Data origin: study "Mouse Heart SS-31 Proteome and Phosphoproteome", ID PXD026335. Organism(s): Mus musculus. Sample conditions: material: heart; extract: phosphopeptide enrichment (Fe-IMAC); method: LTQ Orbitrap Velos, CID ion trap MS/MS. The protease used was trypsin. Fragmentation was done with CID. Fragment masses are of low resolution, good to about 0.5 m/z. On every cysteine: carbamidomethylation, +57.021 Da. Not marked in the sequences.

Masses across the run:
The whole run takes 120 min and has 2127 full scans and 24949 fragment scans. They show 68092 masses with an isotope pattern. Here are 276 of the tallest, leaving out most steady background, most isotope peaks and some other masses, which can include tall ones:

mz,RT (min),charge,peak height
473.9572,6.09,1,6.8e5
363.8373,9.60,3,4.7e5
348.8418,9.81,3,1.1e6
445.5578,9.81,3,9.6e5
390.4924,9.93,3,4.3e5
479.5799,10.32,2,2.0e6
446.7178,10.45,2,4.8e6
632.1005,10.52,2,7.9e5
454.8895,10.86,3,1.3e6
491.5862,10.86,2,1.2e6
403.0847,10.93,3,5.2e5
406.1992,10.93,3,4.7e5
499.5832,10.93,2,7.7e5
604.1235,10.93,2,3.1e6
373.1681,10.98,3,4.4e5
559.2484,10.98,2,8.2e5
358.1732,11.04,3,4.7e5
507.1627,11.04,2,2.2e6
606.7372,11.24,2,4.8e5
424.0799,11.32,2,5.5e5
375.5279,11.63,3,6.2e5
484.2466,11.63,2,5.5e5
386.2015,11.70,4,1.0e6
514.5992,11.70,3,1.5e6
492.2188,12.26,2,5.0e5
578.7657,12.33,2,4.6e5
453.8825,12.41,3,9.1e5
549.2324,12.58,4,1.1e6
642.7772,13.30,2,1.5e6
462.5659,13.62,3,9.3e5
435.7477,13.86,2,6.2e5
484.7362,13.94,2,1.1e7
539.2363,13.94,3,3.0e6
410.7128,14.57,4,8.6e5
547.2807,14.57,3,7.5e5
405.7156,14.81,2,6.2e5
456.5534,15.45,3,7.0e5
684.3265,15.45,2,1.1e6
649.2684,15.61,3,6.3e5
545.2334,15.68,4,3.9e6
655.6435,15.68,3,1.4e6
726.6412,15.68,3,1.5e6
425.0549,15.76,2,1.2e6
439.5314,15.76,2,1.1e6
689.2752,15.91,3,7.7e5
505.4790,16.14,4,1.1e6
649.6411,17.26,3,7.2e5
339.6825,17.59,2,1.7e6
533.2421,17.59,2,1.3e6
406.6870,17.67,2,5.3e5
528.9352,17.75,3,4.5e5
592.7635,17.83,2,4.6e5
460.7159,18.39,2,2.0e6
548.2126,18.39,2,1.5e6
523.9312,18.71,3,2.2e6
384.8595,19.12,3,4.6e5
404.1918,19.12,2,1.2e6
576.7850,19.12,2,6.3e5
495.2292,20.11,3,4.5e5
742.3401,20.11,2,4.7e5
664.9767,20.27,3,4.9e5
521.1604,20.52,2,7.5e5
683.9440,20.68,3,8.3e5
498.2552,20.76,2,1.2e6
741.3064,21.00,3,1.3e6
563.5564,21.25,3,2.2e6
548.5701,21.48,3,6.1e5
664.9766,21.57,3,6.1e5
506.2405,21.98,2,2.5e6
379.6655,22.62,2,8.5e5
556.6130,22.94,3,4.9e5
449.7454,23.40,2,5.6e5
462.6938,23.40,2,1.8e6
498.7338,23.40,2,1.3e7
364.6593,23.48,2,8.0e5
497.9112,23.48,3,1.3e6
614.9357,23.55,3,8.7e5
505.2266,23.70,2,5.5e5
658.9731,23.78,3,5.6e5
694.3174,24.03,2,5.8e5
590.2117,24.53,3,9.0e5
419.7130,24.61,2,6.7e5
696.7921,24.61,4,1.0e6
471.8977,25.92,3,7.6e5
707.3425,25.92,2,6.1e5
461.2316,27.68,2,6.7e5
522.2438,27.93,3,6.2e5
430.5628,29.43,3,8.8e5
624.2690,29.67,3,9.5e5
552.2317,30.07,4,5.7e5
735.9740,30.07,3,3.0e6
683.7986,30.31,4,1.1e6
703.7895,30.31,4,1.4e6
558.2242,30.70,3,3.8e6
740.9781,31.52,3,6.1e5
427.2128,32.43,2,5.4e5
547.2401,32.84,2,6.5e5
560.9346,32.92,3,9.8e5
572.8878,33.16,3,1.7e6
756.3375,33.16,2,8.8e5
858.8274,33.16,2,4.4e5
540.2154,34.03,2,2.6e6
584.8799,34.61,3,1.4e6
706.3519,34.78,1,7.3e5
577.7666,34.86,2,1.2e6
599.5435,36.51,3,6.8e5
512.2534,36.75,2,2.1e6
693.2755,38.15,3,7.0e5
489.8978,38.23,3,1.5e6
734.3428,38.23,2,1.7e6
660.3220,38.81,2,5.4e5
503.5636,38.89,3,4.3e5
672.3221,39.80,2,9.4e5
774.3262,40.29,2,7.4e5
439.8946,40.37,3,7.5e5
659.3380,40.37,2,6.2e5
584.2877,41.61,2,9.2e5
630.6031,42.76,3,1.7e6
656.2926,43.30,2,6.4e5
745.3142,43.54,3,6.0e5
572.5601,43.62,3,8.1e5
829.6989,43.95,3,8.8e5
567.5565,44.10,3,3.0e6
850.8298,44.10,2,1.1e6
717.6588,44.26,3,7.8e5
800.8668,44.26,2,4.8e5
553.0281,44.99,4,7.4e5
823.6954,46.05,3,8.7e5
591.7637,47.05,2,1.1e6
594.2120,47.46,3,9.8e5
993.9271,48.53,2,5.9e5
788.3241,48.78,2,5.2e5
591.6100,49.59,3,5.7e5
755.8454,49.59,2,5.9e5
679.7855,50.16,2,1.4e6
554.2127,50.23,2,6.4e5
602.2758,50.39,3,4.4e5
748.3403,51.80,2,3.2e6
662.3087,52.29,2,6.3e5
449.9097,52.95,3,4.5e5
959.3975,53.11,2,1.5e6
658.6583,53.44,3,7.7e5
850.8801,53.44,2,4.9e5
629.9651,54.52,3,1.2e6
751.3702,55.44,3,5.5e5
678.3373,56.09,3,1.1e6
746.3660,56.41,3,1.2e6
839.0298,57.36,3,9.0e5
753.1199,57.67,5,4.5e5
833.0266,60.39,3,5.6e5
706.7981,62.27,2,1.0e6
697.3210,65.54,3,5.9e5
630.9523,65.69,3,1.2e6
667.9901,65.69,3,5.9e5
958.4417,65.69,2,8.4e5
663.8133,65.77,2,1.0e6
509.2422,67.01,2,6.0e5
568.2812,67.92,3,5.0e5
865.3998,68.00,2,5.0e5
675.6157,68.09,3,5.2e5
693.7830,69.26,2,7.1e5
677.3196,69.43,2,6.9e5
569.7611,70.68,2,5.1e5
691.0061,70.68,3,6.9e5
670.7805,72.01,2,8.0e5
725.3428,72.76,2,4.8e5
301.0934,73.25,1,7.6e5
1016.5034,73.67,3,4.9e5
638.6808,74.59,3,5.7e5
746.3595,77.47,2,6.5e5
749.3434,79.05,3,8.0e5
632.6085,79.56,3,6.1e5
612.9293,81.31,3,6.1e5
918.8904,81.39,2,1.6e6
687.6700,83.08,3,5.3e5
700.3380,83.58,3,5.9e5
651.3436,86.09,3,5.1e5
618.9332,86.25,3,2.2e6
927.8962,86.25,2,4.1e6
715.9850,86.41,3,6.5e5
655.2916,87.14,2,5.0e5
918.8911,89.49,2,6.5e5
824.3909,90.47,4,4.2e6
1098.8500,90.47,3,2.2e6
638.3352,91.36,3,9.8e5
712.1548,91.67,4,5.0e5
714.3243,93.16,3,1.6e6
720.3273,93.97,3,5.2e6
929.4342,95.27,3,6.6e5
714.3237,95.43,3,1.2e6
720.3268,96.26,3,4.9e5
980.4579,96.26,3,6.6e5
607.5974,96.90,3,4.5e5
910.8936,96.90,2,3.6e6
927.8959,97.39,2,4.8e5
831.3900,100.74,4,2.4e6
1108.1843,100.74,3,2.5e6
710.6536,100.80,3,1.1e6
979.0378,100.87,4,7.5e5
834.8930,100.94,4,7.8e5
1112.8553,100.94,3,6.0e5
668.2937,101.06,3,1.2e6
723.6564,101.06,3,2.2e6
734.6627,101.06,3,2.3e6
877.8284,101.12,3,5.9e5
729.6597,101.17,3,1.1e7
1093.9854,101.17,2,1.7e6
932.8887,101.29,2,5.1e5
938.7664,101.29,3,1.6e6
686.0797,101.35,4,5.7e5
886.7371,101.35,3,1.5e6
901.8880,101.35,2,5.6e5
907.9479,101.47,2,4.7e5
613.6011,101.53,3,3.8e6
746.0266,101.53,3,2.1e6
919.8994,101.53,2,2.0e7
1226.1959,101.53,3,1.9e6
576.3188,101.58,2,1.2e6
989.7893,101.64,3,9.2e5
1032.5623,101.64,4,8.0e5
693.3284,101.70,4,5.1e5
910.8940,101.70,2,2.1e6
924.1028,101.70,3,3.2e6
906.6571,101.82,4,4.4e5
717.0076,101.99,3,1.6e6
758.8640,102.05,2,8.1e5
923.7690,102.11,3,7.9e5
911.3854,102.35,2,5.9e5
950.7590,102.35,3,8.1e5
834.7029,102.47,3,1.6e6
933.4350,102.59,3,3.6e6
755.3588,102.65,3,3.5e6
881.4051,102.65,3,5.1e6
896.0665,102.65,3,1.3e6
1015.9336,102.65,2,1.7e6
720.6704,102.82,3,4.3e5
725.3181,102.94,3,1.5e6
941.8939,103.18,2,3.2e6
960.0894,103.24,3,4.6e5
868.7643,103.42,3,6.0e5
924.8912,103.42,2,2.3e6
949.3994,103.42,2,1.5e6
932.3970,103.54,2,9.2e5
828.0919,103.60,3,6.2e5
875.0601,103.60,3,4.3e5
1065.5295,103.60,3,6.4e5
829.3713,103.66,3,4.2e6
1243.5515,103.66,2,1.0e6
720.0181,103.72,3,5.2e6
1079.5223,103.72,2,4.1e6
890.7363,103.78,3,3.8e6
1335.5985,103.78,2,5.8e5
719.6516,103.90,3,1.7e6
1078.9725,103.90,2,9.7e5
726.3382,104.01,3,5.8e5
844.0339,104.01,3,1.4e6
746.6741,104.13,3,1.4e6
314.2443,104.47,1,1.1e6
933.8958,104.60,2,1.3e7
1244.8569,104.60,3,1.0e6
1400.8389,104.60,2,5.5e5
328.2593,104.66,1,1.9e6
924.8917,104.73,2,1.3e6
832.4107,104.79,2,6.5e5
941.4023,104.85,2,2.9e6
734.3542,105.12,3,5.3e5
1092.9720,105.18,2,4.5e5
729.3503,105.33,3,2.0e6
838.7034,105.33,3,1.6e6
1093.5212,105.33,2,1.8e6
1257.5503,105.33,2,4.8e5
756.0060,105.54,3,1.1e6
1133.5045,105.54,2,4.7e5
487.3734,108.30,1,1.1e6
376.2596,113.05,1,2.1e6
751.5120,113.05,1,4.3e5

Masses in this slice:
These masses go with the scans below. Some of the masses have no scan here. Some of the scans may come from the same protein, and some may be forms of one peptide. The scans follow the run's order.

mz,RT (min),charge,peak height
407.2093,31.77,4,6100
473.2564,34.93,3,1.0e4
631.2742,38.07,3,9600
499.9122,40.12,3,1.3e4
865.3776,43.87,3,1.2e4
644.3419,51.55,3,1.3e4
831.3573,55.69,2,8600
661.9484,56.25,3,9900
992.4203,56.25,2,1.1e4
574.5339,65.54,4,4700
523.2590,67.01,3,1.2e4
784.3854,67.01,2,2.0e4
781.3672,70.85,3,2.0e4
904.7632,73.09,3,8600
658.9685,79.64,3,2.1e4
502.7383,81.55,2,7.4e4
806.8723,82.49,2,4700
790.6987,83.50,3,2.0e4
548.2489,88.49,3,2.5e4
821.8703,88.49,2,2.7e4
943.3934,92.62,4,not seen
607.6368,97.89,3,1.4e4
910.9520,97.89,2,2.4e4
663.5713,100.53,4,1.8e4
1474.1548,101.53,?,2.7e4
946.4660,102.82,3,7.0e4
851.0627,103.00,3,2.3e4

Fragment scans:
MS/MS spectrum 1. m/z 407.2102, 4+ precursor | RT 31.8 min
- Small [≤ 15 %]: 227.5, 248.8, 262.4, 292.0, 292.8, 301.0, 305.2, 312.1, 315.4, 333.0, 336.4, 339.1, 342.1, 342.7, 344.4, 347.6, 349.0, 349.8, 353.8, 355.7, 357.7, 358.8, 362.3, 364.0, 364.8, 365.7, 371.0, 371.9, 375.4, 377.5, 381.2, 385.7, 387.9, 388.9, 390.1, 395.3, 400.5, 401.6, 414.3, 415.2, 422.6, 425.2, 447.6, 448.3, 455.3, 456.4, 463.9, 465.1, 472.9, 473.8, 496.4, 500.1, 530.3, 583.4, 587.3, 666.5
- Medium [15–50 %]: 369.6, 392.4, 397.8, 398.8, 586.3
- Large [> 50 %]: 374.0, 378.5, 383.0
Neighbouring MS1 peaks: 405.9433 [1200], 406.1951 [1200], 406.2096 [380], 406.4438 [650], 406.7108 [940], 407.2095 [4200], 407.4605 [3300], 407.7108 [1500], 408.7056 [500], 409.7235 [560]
Top candidate: KKGSS[+79.9663]FQTVSALHR
Match confidence: tentative
Alternatives: KKGS[+79.9663]SFQTVSALHR - doubtful
Same sequence; the site is what is uncertain.
Source protein: Myosin-6 (Myh6, Q02566) (or a close relative)
Peak assignments under the best match: parent-H3PO4++++ (383.0), y7++ (392.4), y3 (425.2), b8-H2O++ (463.9), y5 (583.4)

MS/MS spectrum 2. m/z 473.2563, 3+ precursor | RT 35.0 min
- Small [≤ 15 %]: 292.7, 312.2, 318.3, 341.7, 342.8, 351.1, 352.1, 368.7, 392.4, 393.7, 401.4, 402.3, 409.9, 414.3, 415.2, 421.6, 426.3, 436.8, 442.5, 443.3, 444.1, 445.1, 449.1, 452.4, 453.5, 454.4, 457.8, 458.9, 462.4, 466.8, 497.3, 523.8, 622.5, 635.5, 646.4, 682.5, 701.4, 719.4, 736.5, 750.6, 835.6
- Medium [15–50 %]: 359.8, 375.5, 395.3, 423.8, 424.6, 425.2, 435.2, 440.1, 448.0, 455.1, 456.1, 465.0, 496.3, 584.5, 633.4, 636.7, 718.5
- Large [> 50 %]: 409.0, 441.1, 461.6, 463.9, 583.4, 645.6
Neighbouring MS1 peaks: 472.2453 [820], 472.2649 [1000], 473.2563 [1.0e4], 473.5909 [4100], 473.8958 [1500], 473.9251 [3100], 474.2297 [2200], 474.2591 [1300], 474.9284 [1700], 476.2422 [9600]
Top candidate: KGSSFQTVSALHR
Match confidence: confident
Alternatives: none close
Source protein: Myosin-6 (Myh6, Q02566) (or a close relative)
Peak assignments: y2 (312.2), b6++ (318.3), y6++ (341.7), b7++ (368.7), y7++ (392.4), y3 (425.2), y3 isotope (426.3), y8++ (456.1), b9++ (461.6), y4 (496.3), y5 (583.4), y5 isotope (584.5), b12++ (622.5), y12++ (645.6), y6 (682.5), b8 (835.6)

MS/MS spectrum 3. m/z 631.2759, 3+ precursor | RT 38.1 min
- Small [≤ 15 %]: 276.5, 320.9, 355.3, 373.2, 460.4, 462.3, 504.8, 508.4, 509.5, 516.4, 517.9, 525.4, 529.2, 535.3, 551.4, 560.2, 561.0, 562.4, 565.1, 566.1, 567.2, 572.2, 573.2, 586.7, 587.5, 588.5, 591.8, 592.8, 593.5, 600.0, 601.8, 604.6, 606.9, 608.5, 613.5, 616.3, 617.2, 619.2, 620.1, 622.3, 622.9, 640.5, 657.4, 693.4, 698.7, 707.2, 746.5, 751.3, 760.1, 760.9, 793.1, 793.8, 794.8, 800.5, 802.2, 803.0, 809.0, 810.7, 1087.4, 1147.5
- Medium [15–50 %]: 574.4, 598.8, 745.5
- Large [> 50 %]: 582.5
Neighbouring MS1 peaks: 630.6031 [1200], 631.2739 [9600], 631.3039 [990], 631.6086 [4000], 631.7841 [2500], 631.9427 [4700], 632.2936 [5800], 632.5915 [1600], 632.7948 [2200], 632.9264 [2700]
Top candidate: RRSES[+79.9663]S[+79.9663]GNLPSVADTR
Match confidence: tentative
Alternatives: RRS[+79.9663]ESS[+79.9663]GNLPSVADTR - doubtful; RRS[+79.9663]ES[+79.9663]SGNLPSVADTR - doubtful
Same sequence; the site is what is uncertain.
Source protein: A-kinase anchor protein 1, mitochondrial (Akap1, O08715)
Peak assignments under the best match: b8++ (517.9), b9-H3PO4++ (525.4), b9++ (574.4), parent-H3PO4+++ (598.8), b10++ (622.9), y7 (745.5), y7 isotope (746.5), b14-H3PO4++ (760.1), b14++ (809.0), b15-H3PO4++ (810.7), b9 (1147.5)

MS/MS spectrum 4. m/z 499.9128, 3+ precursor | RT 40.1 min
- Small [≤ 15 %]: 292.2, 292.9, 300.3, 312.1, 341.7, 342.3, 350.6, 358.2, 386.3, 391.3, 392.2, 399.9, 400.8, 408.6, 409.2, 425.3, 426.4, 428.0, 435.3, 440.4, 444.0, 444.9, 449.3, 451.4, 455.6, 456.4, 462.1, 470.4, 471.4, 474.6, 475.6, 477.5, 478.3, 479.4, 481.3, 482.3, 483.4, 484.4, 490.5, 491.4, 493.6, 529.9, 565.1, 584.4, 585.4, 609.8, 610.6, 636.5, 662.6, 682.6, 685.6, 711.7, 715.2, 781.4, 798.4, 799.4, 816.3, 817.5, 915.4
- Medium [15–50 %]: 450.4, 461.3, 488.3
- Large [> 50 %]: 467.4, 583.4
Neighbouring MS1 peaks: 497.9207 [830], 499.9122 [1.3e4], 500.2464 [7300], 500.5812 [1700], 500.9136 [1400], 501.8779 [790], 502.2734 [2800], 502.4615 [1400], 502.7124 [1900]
Against scan 2, the neutral mass is about 79.97 Da heavier. The peaks in common include that scan's y2, y3 and y5. Shifted by that mass, divided by the ion's charge: scan 2's b8 to 915.4, y12++ to 685.6.
Top candidate: KGS[+79.9663]SFQTVSALHR
Match confidence: tentative
Alternatives: KGSS[+79.9663]FQTVSALHR - tentative
Same sequence; the site is what is uncertain.
Source protein: Myosin-6 (Myh6, Q02566) (or a close relative)
Peak assignments under the best match: y2 (312.1), b7-H2O++ (399.9), y3 (425.3), b8-H2O++ (449.3), parent-H3PO4+++ (467.4), b10-H3PO4++ (488.3), y5 (583.4), y5 isotope (584.4), y12++ (685.6), b6 (715.2), b7-H2O (798.4), b7-H2O isotope (799.4), b7 (816.3), b8 (915.4)

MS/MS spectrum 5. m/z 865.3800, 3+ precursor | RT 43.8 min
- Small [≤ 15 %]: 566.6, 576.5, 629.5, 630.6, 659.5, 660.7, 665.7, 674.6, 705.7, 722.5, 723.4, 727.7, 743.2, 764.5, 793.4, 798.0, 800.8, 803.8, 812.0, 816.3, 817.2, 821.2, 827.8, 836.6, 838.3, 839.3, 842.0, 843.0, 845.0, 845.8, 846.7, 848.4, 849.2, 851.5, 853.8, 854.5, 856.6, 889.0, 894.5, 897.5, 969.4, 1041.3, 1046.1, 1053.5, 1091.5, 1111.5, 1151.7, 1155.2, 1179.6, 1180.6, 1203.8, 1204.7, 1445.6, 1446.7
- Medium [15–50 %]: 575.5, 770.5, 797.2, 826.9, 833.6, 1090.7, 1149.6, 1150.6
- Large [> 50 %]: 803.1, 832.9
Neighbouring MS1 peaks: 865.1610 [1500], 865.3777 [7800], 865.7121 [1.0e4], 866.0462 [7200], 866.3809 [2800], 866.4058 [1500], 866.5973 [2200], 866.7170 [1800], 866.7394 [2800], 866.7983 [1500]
Top candidate: TSPEPQRENAS[+79.9663]PAPGTTAEEAMSR
Match confidence: fairly confident
Alternatives: none close
Source protein: Large proline-rich protein BAG6 (Bag6, Q9Z1R2)
Peak assignments: y11++ (575.5), y13++ (659.5), b13-H3PO4++ (674.6), y21+++ (770.5), y7 (793.4), y22+++ (803.1), parent-H3PO4+++ (832.9), y8 (894.5), y20++ (1090.7), y11 (1149.6), y11 isotope (1150.6), b11-H3PO4 (1179.6), b11-H3PO4 isotope (1180.6), y22++ (1203.8), b13 (1445.6), b13 isotope (1446.7)

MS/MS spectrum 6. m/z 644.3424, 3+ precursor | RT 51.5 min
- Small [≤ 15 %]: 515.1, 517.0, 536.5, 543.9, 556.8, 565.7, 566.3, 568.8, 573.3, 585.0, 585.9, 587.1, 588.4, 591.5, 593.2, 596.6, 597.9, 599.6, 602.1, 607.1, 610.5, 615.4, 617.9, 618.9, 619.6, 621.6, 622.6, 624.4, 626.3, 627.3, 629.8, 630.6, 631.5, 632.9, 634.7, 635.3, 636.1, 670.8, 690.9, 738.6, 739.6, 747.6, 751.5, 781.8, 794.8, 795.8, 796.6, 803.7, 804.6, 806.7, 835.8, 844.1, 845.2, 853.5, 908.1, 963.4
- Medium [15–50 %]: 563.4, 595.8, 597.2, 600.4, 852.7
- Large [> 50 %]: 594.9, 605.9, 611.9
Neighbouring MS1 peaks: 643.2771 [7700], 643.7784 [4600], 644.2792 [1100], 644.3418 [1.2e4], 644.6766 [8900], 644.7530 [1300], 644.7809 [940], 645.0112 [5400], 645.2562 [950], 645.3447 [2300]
Top candidate: VQLLHSQNTS[+79.9663]LINQKK
Match confidence: tentative
Alternatives: VQLLHSQNT[+79.9663]SLINQKK - doubtful; VQLLHS[+79.9663]QNTSLINQKK - doubtful
Same sequence; the site is what is uncertain.
Source protein: Myosin-6 (Myh6, Q02566) (or a close relative)
Peak assignments under the best match: y9++ or a5 (563.4), b5 (591.5), b10++ (594.9), parent-H3PO4+++ (611.9), y13++ (795.8), b15-H3PO4++ or y14-NH3++ (844.1), y14++ (852.7)

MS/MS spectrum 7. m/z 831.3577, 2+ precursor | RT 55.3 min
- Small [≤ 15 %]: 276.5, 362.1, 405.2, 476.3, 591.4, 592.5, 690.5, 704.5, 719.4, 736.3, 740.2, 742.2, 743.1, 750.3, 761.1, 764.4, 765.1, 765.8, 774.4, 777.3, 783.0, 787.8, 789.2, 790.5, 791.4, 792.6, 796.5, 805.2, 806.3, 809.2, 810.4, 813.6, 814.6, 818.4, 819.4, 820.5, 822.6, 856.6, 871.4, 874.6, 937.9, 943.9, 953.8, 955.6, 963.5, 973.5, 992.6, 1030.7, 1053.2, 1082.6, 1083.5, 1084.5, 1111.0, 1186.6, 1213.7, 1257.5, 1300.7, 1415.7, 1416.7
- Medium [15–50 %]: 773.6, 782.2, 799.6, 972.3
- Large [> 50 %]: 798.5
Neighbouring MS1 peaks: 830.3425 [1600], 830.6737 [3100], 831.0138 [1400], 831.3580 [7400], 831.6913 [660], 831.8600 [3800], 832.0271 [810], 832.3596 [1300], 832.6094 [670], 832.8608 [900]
Top candidate: M[+15.9949]VDSLQTS[+79.9663]LDAETR
Match confidence: fairly confident
Alternatives: M[+15.9949]VDSLQT[+79.9663]SLDAETR - doubtful
Same sequence; the site is what is uncertain.
Source protein: Myosin-6 (Myh6, Q02566) (or a close relative)
Peak assignments under the best match: y3 (405.2), y4 (476.3), y5 (591.4), y5 isotope (592.5), b6 (690.5), y6 (704.5), y7-H3PO4 (773.6), parent-H3PO4++ (782.2), b7 (791.4), parent-H2O++ (822.6), y7 (871.4), y8-H3PO4 (874.6), y8-NH3 (955.6), y9-NH3 (1083.5), y9-NH3 isotope (1084.5), b10 (1186.6), y10 (1213.7), b11 (1257.5), y11 (1300.7), y12 (1415.7)

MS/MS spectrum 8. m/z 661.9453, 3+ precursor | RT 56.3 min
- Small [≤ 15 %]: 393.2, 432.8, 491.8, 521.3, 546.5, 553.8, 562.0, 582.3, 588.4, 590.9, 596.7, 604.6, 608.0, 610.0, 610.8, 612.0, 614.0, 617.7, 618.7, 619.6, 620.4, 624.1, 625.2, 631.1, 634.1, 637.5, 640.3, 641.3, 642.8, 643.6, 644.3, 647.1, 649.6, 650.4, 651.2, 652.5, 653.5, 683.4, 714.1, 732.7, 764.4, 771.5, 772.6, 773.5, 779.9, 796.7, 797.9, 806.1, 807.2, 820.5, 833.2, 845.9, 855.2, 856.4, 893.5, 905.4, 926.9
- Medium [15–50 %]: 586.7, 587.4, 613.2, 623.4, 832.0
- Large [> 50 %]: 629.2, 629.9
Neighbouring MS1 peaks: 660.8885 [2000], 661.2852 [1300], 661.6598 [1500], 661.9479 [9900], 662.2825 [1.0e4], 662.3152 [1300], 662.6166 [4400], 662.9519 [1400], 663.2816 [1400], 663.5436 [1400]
Top candidate: [-17.0265]-QESLKS[+79.9663]PEEEDQQAFR
Match confidence: fairly confident
Alternatives: [-17.0265]-QES[+79.9663]LKSPEEEDQQAFR - doubtful
Same sequence; the site is what is uncertain.
Source protein: Nestin (Nes, Q6P5H2)
Peak assignments under the best match: y3 (393.2), b8-H3PO4++ (432.8), y4 (521.3), b10++ (610.8), parent-H3PO4+++ (629.2), y5 (649.6), b12-H3PO4++ (683.4), y6 (764.4), y12++ (772.6), b14++ (832.0), b15-H3PO4++ (856.4), y7 (893.5)

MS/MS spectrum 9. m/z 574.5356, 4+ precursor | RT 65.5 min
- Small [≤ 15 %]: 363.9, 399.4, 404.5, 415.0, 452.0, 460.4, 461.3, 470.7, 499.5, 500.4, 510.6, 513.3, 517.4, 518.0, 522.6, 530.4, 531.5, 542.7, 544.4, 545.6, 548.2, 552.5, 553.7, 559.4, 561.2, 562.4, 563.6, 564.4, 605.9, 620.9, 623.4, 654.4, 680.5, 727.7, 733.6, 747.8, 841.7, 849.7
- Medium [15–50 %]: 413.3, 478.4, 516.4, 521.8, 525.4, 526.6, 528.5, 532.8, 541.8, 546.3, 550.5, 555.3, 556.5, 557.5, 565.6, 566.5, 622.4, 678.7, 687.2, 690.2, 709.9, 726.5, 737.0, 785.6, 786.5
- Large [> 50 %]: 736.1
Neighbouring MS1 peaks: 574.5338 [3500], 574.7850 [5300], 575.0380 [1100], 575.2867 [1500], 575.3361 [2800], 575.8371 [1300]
Top candidate: VKLEQQVDDLEGS[+79.9663]LEQEKK
Match confidence: confident
Alternatives: none close
Source protein: Myosin-6 (Myh6, Q02566) (or a close relative)
Peak assignments: b6++ (363.9), b7++ (413.3), b9++ (528.5), parent-H3PO4++++ (550.5), y9++ (564.4), y10++ (620.9), y11++ (678.7), b6 (726.5), y12++ (736.1), y13++ (785.6), y14++ (849.7)

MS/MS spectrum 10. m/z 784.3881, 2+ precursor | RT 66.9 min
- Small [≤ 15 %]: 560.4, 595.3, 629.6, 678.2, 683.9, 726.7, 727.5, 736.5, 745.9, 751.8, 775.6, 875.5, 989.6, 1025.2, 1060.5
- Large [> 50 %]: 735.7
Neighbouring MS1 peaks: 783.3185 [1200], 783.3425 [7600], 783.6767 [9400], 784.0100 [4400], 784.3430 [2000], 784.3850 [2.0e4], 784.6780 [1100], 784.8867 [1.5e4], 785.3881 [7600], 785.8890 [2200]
Top candidate: VLS[+79.9663]KANSEVAQWR
Match confidence: confident
Alternatives: none close
Source protein: Myosin-6 (Myh6, Q02566) (or a close relative)
Peak assignments: y4 (560.4), y11-H3PO4++ (629.6), parent-H3PO4++ (735.7)

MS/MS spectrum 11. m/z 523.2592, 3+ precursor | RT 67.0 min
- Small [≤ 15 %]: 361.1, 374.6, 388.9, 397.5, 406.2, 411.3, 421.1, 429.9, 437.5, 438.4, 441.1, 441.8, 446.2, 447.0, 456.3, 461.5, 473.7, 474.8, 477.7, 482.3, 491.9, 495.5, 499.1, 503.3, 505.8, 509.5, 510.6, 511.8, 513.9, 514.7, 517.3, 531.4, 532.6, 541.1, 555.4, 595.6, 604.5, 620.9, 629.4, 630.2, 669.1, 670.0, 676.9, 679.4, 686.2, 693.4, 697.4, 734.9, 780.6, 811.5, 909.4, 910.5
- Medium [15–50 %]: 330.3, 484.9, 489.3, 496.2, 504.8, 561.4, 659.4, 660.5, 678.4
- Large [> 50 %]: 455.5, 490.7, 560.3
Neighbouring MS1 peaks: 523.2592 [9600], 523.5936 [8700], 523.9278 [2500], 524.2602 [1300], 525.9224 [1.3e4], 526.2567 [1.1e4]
Top candidate: VLS[+79.9663]KANSEVAQWR
Match confidence: fairly confident
Alternatives: none close
Source protein: Myosin-6 (Myh6, Q02566) (or a close relative)
Peak assignments: y5++ (330.3), y2 (361.1), b8-H3PO4++ (406.2), y7++ (438.4), b8-H2O++ (446.2), b8++ (455.5), y3 (489.3), parent-H3PO4+++ (490.7), y8++ (495.5), b9++ (504.8), b11-H3PO4++ (555.4), y4 (560.3), y4 isotope (561.4), y11-H3PO4++ (629.4), y5 (659.4), y5 isotope (660.5), y11++ (678.4), b6 (693.4), b12++ (697.4), y12++ (734.9), b8-H3PO4 (811.5), b8 (909.4), b8 isotope (910.5)

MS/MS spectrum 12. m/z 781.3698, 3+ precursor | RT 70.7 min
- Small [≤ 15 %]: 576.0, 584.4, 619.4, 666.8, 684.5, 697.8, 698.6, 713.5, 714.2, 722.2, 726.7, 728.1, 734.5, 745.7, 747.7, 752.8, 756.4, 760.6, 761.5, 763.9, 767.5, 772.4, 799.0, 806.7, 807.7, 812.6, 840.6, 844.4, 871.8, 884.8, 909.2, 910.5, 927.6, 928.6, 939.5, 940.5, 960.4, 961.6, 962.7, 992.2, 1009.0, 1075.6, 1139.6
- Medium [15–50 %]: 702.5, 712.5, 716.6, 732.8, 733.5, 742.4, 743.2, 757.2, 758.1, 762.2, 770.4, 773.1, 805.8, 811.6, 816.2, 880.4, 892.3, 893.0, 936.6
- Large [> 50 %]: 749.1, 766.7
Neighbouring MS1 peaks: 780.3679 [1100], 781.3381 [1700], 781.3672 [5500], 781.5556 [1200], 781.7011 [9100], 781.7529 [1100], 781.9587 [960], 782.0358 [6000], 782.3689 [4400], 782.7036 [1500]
Top candidate: NDLQLQVQAEQDNLNDAEER
Match confidence: confident
Alternatives: none close
Source protein: Myosin-6 (Myh6, Q02566)
Peak assignments: b5 (584.4), y5 (619.4), y11++ (666.8), a6 (684.5), y12++ (702.5), b6 (712.5), b6 isotope (713.5), y6 (733.5), y6 isotope (734.5), b13++ (749.1), y13++ (766.7), b14++ (805.8), b7 (811.6), y14++ (816.2), y16++ (936.6), b8 (939.5), b8 isotope (940.5), y8 (960.4), y9 (1075.6), b10 (1139.6)

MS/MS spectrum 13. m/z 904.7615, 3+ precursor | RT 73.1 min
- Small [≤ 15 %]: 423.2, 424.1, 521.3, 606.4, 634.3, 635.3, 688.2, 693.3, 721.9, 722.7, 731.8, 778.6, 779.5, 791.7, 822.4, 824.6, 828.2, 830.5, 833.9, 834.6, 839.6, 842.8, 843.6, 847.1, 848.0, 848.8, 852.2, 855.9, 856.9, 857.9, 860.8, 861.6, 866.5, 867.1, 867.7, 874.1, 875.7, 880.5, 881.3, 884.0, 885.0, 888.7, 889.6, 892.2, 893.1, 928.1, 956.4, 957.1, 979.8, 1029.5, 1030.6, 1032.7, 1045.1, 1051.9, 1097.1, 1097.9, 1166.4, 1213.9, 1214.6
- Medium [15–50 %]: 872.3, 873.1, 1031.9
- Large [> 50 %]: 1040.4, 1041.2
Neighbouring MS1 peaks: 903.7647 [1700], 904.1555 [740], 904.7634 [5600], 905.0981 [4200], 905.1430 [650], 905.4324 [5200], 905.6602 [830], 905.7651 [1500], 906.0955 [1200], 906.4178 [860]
Top candidate: [-17.0265]-QNS[+79.9663]QLPAQVQNGPSQEELEIQRR
Match confidence: fairly confident
Alternatives: none close
Source protein: Protein enabled homolog (Enah, Q03173)
Peak assignments: b4-H3PO4 (423.2), b4 (521.3), b5 (634.3), b5 isotope (635.3), y12++ (721.9), y13++ (778.6), y14++ (842.8), parent-H3PO4+++ (872.3), y15++ (892.2), y16++ (956.4), b9 (1029.5), b9 isotope (1030.6), y18++ (1040.4)

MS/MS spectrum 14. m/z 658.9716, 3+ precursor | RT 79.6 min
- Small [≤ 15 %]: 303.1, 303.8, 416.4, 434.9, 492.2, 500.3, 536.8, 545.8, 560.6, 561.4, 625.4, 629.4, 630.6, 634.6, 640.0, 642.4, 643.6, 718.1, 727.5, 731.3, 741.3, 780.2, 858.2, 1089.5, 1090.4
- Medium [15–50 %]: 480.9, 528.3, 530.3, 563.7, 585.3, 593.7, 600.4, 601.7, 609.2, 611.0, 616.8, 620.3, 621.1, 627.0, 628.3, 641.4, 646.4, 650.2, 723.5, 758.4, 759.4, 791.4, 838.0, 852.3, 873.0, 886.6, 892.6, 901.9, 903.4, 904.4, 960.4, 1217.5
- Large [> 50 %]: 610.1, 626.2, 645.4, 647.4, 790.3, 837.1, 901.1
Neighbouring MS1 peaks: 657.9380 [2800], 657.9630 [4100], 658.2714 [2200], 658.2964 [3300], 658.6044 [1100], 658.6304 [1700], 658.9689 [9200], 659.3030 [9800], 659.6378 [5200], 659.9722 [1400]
Top candidate: HADS[+79.9663]VAELGEQIDNLQR
Match confidence: confident
Alternatives: none close
Source protein: Myosin-6 (Myh6, Q02566) (or a close relative)
Peak assignments: y2 (303.1), y3 (416.4), b9++ (480.9), b5-H3PO4 (492.2), y4 (530.3), y10++ (593.7), b11-H2O++ (600.4), b12-H3PO4++ (616.8), parent-H3PO4+++ (626.2), y5 (645.4), y5 isotope (646.4), b13++ (723.5), y6 (758.4), b7 (790.3), b7 isotope (791.4), b15++ (837.1), b16-H3PO4++ (852.3), y7 (886.6), b16++ (901.1), b8 (903.4), b8 isotope (904.4), b9 (960.4), b10 (1089.5), b11 (1217.5)

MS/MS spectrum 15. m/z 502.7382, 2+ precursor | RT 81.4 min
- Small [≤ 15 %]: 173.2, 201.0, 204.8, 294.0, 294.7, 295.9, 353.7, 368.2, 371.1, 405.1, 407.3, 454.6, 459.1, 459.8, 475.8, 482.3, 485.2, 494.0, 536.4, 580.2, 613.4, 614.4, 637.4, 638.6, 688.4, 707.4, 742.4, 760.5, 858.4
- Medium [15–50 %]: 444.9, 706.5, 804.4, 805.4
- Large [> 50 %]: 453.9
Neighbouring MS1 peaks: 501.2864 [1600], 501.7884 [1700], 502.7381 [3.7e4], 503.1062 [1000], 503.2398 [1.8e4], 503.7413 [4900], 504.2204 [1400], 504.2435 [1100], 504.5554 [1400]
Top candidate: SLS[+79.9663]TELFK
Match confidence: tentative
Alternatives: SLS[+79.9663]TEIFK - tentative
Leucine and isoleucine cannot be told apart here.
Source protein: Myosin-6 (Myh6, Q02566) (or a close relative)
Peak assignments under the best match: a2 (173.2), y6-H3PO4++ (353.7), b3 (368.2), b4-H3PO4 (371.1), y3 (407.3), parent-H3PO4++ (453.9), y7++ (459.1), parent-H2O++ (494.0), y4 (536.4), b5-H2O (580.2), b6-H3PO4 (613.4), y5 (637.4), y5 isotope (638.6), y6-H3PO4 (706.5), y6-H3PO4 isotope (707.4), b7-H3PO4 (760.5), y6 (804.4), y6 isotope (805.4), b7 (858.4)

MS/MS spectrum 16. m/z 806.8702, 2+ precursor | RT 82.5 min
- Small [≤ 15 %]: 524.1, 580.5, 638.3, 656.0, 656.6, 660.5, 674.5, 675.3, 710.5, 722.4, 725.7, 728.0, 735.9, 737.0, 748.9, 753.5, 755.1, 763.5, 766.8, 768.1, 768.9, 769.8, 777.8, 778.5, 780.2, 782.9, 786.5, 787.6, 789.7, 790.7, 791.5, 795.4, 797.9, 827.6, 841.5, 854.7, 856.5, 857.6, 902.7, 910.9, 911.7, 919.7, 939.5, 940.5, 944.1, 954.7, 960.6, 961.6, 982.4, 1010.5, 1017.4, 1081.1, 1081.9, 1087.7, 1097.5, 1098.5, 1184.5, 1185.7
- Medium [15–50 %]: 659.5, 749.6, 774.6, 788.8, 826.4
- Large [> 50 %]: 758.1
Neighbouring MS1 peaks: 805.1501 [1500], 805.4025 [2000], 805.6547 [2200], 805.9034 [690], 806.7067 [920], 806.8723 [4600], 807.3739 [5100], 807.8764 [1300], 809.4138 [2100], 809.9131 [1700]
Top candidate: LDSLSSAIS[+79.9663]PSWNR
Match confidence: fairly confident
Alternatives: none close
Source protein: Unconventional myosin-XVIIIa (Myo18a, A0A4Y5WWJ7)
Peak assignments: y5 (659.5), y5 isotope (660.5), b7 (674.5), b7 isotope (675.3), parent-H3PO4++ (758.1), b8 (787.6), parent-H2O++ (797.9), y6 (826.4), y7-H3PO4 (841.5), b9-H3PO4 (856.5), b9-H3PO4 isotope (857.6), y7 (939.5), y7 isotope (940.5), y8 (1010.5), y9 (1097.5), y9 isotope (1098.5), y10 (1184.5), y10 isotope (1185.7)

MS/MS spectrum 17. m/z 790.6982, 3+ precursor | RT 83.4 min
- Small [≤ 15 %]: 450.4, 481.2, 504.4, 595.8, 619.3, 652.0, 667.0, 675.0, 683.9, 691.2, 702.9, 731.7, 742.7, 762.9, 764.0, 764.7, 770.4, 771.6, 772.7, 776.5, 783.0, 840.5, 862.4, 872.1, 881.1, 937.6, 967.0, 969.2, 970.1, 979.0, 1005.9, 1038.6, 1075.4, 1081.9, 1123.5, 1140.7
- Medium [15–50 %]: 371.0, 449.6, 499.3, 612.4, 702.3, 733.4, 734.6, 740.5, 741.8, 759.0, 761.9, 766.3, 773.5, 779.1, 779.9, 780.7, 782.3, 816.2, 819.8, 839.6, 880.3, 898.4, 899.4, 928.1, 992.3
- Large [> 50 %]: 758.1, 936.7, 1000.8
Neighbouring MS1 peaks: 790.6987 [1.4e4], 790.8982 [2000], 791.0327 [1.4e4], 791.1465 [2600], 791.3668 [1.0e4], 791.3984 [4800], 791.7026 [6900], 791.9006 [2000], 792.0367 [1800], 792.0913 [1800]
Against scan 12, this peptide measures about 27.99 Da heavier. Recurring here: that scan's y5, y6, y9, y11++, y13++, y14++ and y16++. Shifted by that mass, divided by the ion's charge: that scan's b5 to 612.4, b6 to 740.5, b7 to 839.6, b14++ to 819.8.
Top candidate: [+27.9949]-NDLQLQVQAEQDNLNDAEER
Match confidence: leaning
Alternatives: none close
Source protein: Myosin-6 (Myh6, Q02566), if the peptide is right
Peak assignments: b4 (499.3), y4 (504.4), b5 (612.4), y5 (619.3), y11++ (667.0), y6 (733.4), b6 (740.5), y13++ (766.3), y14++ (816.2), b14++ (819.8), b7 (839.6), b7 isotope (840.5), y15++ (880.3), y16++ (936.7), y17++ (1000.8), b9 (1038.6), y9 (1075.4)

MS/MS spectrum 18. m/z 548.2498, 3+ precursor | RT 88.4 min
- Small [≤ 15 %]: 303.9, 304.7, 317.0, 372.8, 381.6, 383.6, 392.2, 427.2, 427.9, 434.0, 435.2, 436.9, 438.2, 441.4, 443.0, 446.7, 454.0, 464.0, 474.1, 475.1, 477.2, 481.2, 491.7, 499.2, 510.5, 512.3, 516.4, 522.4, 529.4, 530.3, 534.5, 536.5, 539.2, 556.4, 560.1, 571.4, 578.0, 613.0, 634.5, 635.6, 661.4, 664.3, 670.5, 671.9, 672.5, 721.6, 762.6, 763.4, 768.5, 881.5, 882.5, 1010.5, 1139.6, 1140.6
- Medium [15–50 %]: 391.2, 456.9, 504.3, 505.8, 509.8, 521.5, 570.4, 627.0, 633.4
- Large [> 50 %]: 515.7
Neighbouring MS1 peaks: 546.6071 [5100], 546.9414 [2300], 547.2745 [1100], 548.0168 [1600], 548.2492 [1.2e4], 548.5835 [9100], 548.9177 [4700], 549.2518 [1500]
Top candidate: SDLS[+79.9663]RELEEISER
Match confidence: fairly confident
Alternatives: S[+79.9663]DLSRELEEISER - doubtful
Same sequence; the site is what is uncertain.
Source protein: Myosin-6 (Myh6, Q02566) (or a close relative)
Peak assignments under the best match: y3 (391.2), y3 isotope (392.2), b7++ (441.4), b8-H3PO4++ (456.9), y4 (504.3), b8++ (505.8), parent-H3PO4+++ (515.7), b9-H3PO4++ (521.5), b9++ (570.4), b10-H3PO4++ (578.0), b10++ (627.0), y5 (633.4), y5 isotope (634.5), y11-H3PO4++ (671.9), y6 (762.6), y6 isotope (763.4), b6 (768.5), b7 (881.5), b7 isotope (882.5), b8 (1010.5), b9 (1139.6), b9 isotope (1140.6)

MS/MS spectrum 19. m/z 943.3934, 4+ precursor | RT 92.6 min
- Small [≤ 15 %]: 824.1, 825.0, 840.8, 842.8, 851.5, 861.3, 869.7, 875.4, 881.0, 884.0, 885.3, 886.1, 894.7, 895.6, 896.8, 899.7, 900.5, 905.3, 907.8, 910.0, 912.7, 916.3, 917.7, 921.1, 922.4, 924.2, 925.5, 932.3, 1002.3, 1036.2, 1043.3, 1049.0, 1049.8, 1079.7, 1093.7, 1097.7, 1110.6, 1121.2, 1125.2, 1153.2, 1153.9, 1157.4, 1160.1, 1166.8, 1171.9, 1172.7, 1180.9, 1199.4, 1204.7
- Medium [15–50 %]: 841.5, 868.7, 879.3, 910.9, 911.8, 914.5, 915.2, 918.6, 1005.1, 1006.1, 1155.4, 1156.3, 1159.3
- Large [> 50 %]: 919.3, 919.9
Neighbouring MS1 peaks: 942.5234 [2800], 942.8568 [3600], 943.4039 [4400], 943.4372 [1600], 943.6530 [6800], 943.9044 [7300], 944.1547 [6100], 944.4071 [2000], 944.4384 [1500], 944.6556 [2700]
Top candidate: no peptide assigned

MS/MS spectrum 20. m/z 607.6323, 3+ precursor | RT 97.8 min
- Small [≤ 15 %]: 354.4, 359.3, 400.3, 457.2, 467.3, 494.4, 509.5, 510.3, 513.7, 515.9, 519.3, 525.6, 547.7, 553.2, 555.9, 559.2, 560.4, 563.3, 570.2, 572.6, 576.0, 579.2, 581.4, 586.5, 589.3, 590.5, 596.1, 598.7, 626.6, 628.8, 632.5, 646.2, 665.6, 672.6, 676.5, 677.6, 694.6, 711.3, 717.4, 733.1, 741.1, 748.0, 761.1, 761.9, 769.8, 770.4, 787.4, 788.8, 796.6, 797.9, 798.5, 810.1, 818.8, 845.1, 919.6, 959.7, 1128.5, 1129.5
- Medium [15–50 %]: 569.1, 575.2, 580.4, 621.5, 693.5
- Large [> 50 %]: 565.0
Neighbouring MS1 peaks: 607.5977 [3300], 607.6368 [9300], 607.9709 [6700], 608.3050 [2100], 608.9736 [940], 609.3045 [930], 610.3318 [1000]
Top candidate: ILNPAAIPEGQFIDS[+79.9663]R
Match confidence: fairly confident
Alternatives: none close
Source protein: Myosin-6 (Myh6, Q02566) (or a close relative)
Peak assignments: y3 (457.2), y8-H3PO4++ (467.3), b5 (509.5), y9-H3PO4++ (515.9), b6-NH3 (563.3), y9++ (565.0), y10-H3PO4++ (572.6), parent-H3PO4+++ (575.2), b6 (580.4), b6 isotope (581.4), y10++ (621.5), b7-NH3 (676.5), b7-NH3 isotope (677.6), b7 (693.5), b7 isotope (694.6), y5 (717.4), y14++ (797.9), b9 (919.6), y9 (1128.5), y9 isotope (1129.5)

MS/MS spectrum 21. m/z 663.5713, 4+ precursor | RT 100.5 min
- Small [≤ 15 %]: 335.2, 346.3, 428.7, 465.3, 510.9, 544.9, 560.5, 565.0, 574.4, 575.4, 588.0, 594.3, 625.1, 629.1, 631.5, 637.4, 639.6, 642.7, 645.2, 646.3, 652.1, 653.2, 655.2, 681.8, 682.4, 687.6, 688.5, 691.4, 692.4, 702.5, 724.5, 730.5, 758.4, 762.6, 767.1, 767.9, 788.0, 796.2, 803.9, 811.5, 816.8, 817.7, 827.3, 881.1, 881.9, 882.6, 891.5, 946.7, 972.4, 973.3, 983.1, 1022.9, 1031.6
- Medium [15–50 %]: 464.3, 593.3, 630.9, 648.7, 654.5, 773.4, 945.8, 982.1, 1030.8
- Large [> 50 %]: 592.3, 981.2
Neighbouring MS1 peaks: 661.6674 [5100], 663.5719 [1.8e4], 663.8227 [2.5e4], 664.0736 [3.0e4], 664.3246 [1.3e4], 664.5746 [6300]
Top candidate: KKMESDLTQLQTEVEEAVQECR
Match confidence: confident
Alternatives: none close
Source protein: Myosin-6 (Myh6, Q02566)
Peak assignments: y2 (335.2), y3 (464.3), y3 isotope (465.3), b10++ or b15+++ (588.0), y4 (592.3), y4 isotope (593.3), b16+++ (630.9), b17+++ (654.5), b18+++ (687.6), y5 (691.4), y5 isotope (692.4), y12-H2O++ or b19+++ (730.5), b13++ (767.1), b20+++ (773.4), b15++ (881.1), y7 (891.5), b16++ (945.8), b17++ (981.2), b18++ (1030.8)

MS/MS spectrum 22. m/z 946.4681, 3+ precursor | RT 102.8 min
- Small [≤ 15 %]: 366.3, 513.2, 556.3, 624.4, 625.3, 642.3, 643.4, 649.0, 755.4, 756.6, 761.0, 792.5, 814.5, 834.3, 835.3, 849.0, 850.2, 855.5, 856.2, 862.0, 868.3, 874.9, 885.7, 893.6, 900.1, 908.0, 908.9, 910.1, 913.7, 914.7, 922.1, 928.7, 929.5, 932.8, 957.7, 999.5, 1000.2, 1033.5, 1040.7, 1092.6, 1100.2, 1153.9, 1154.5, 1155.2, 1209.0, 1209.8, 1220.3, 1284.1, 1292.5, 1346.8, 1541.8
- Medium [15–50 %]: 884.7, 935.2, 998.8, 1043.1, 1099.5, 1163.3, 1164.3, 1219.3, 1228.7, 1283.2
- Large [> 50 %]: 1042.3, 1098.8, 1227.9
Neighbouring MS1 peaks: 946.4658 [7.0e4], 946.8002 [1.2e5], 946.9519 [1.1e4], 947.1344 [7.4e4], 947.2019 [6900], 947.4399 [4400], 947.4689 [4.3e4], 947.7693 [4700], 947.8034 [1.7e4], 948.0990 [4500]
Top candidate: [+27.9949]-NLQEEISDLTEQLGEGGKNVHELEK
Match confidence: leaning
Alternatives: none close
Source protein: Myosin-6 (Myh6, Q02566), if the peptide is right
Peak assignments: b3-H2O (366.3), b4 (513.2), b5-NH3 (625.3), b5 (642.3), b5 isotope (643.4), y12++ (649.0), b6 (755.4), b6 isotope (756.6), b15-H2O++ or y23-H2O+++ (855.5), y7 (868.3), y16++ (884.7), a8 (929.5), y18++ (998.8), y19++ (1042.3), y20++ (1098.8), y21++ (1163.3), y22++ (1227.9), b13 (1541.8)

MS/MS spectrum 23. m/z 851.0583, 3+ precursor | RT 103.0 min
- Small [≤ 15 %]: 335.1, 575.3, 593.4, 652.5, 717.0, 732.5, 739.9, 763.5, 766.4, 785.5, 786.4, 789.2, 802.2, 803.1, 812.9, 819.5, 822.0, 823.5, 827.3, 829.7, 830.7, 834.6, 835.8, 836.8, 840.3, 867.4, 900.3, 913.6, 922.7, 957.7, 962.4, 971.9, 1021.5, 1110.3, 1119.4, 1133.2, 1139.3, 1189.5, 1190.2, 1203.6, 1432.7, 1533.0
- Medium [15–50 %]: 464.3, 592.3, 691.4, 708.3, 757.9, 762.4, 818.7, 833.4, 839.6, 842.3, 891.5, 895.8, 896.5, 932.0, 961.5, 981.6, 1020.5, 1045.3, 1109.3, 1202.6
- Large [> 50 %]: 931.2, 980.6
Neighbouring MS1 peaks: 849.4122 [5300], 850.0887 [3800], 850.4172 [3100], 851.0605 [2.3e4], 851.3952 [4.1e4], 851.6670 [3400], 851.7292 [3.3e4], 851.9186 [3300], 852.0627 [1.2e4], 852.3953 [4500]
Relative to scan 21, this peptide measures about 100.10 Da lighter. Shared peaks include scan 21's y2, y3, y4, y5 and y7. Moved by the same mass, divided by the ion's charge: that scan's b13++ to 717.0 (b12++ here), b16++ to 895.8 (b15++ here), b17++ to 931.2 (b16++ here), b18++ to 980.6 (b17++ here).
Top candidate: [+27.9949]-KMESDLTQLQTEVEEAVQECR
Match confidence: leaning
Alternatives: none close
Source protein: Myosin-6 (Myh6, Q02566), if the peptide is right
Peak assignments: y2 (335.1), y3 (464.3), y4 (592.3), y4 isotope (593.4), b11++ (652.5), y5 (691.4), b12++ (717.0), b6 (732.5), y6 (762.4), y6 isotope (763.5), b13++ (766.4), b14-H2O++ (822.0), b7 (833.4), b7 isotope (834.6), y7 (891.5), b15++ (895.8), b16++ (931.2), b8 (961.5), b8 isotope (962.4), b17++ (980.6), y8 (1020.5), y8 isotope (1021.5), b19++ (1109.3), b10 (1202.6), b10 isotope (1203.6), b12 (1432.7)

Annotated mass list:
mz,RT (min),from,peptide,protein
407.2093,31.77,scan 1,KKGSS[+79.9663]FQTVSALHR (site uncertain),Myh6 (or a close relative)
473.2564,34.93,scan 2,KGSSFQTVSALHR,Myh6 (or a close relative)
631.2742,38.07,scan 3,RRSES[+79.9663]S[+79.9663]GNLPSVADTR (site uncertain),Akap1
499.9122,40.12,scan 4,KGS[+79.9663]SFQTVSALHR (site uncertain),Myh6 (or a close relative)
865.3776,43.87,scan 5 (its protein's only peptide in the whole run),TSPEPQRENAS[+79.9663]PAPGTTAEEAMSR,Bag6 (rests on one peptide)
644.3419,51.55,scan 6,VQLLHSQNTS[+79.9663]LINQKK (site uncertain),Myh6 (or a close relative)
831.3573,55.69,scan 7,M[+15.9949]VDSLQTS[+79.9663]LDAETR (site uncertain),Myh6 (or a close relative)
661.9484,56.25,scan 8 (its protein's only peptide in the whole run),[-17.0265]-QESLKS[+79.9663]PEEEDQQAFR (site uncertain),Nes (rests on one peptide)
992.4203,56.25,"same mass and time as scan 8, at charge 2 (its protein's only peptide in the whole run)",[-17.0265]-QESLKS[+79.9663]PEEEDQQAFR (site uncertain),Nes (rests on one peptide)
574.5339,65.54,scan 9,VKLEQQVDDLEGS[+79.9663]LEQEKK,Myh6 (or a close relative)
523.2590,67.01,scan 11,VLS[+79.9663]KANSEVAQWR,Myh6 (or a close relative)
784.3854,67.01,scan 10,VLS[+79.9663]KANSEVAQWR,Myh6 (or a close relative)
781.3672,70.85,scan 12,NDLQLQVQAEQDNLNDAEER,Myh6
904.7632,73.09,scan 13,[-17.0265]-QNS[+79.9663]QLPAQVQNGPSQEELEIQRR,Enah
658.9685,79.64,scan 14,HADS[+79.9663]VAELGEQIDNLQR,Myh6 (or a close relative)
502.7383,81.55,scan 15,SLS[+79.9663]TELFK (I or L uncertain),Myh6 (or a close relative)
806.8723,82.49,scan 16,LDSLSSAIS[+79.9663]PSWNR,Myo18a
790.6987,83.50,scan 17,[+27.9949]-NDLQLQVQAEQDNLNDAEER (uncertain),"Myh6, if the peptide is right"
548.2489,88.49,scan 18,SDLS[+79.9663]RELEEISER (site uncertain),Myh6 (or a close relative)
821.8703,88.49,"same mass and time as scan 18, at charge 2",SDLS[+79.9663]RELEEISER (site uncertain),Myh6 (or a close relative)
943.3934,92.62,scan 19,unknown,-
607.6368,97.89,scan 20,ILNPAAIPEGQFIDS[+79.9663]R,Myh6 (or a close relative)
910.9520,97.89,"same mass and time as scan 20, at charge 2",ILNPAAIPEGQFIDS[+79.9663]R,Myh6 (or a close relative)
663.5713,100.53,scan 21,KKMESDLTQLQTEVEEAVQECR,Myh6
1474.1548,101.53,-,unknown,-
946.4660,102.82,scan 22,[+27.9949]-NLQEEISDLTEQLGEGGKNVHELEK (uncertain),"Myh6, if the peptide is right"
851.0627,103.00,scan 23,[+27.9949]-KMESDLTQLQTEVEEAVQECR (uncertain),"Myh6, if the peptide is right"

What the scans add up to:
- Scans 1, 2, 4, 6, 7, 9, 10, 11, 12, 14, 15, 18, 20 and 21: 12 peptides of Myosin-6 (Myh6, Q02566). These scans cover residues 641-654, 726-741, 887-906, 1027-1045, 1139-1151, 1198-1214, 1362-1374, 1478-1485, 1595-1608 and 1715-1751 of its 1938 residues. 10 of the peptides could also come from a close relative. Scans 17, 22 and 23 may belong here too.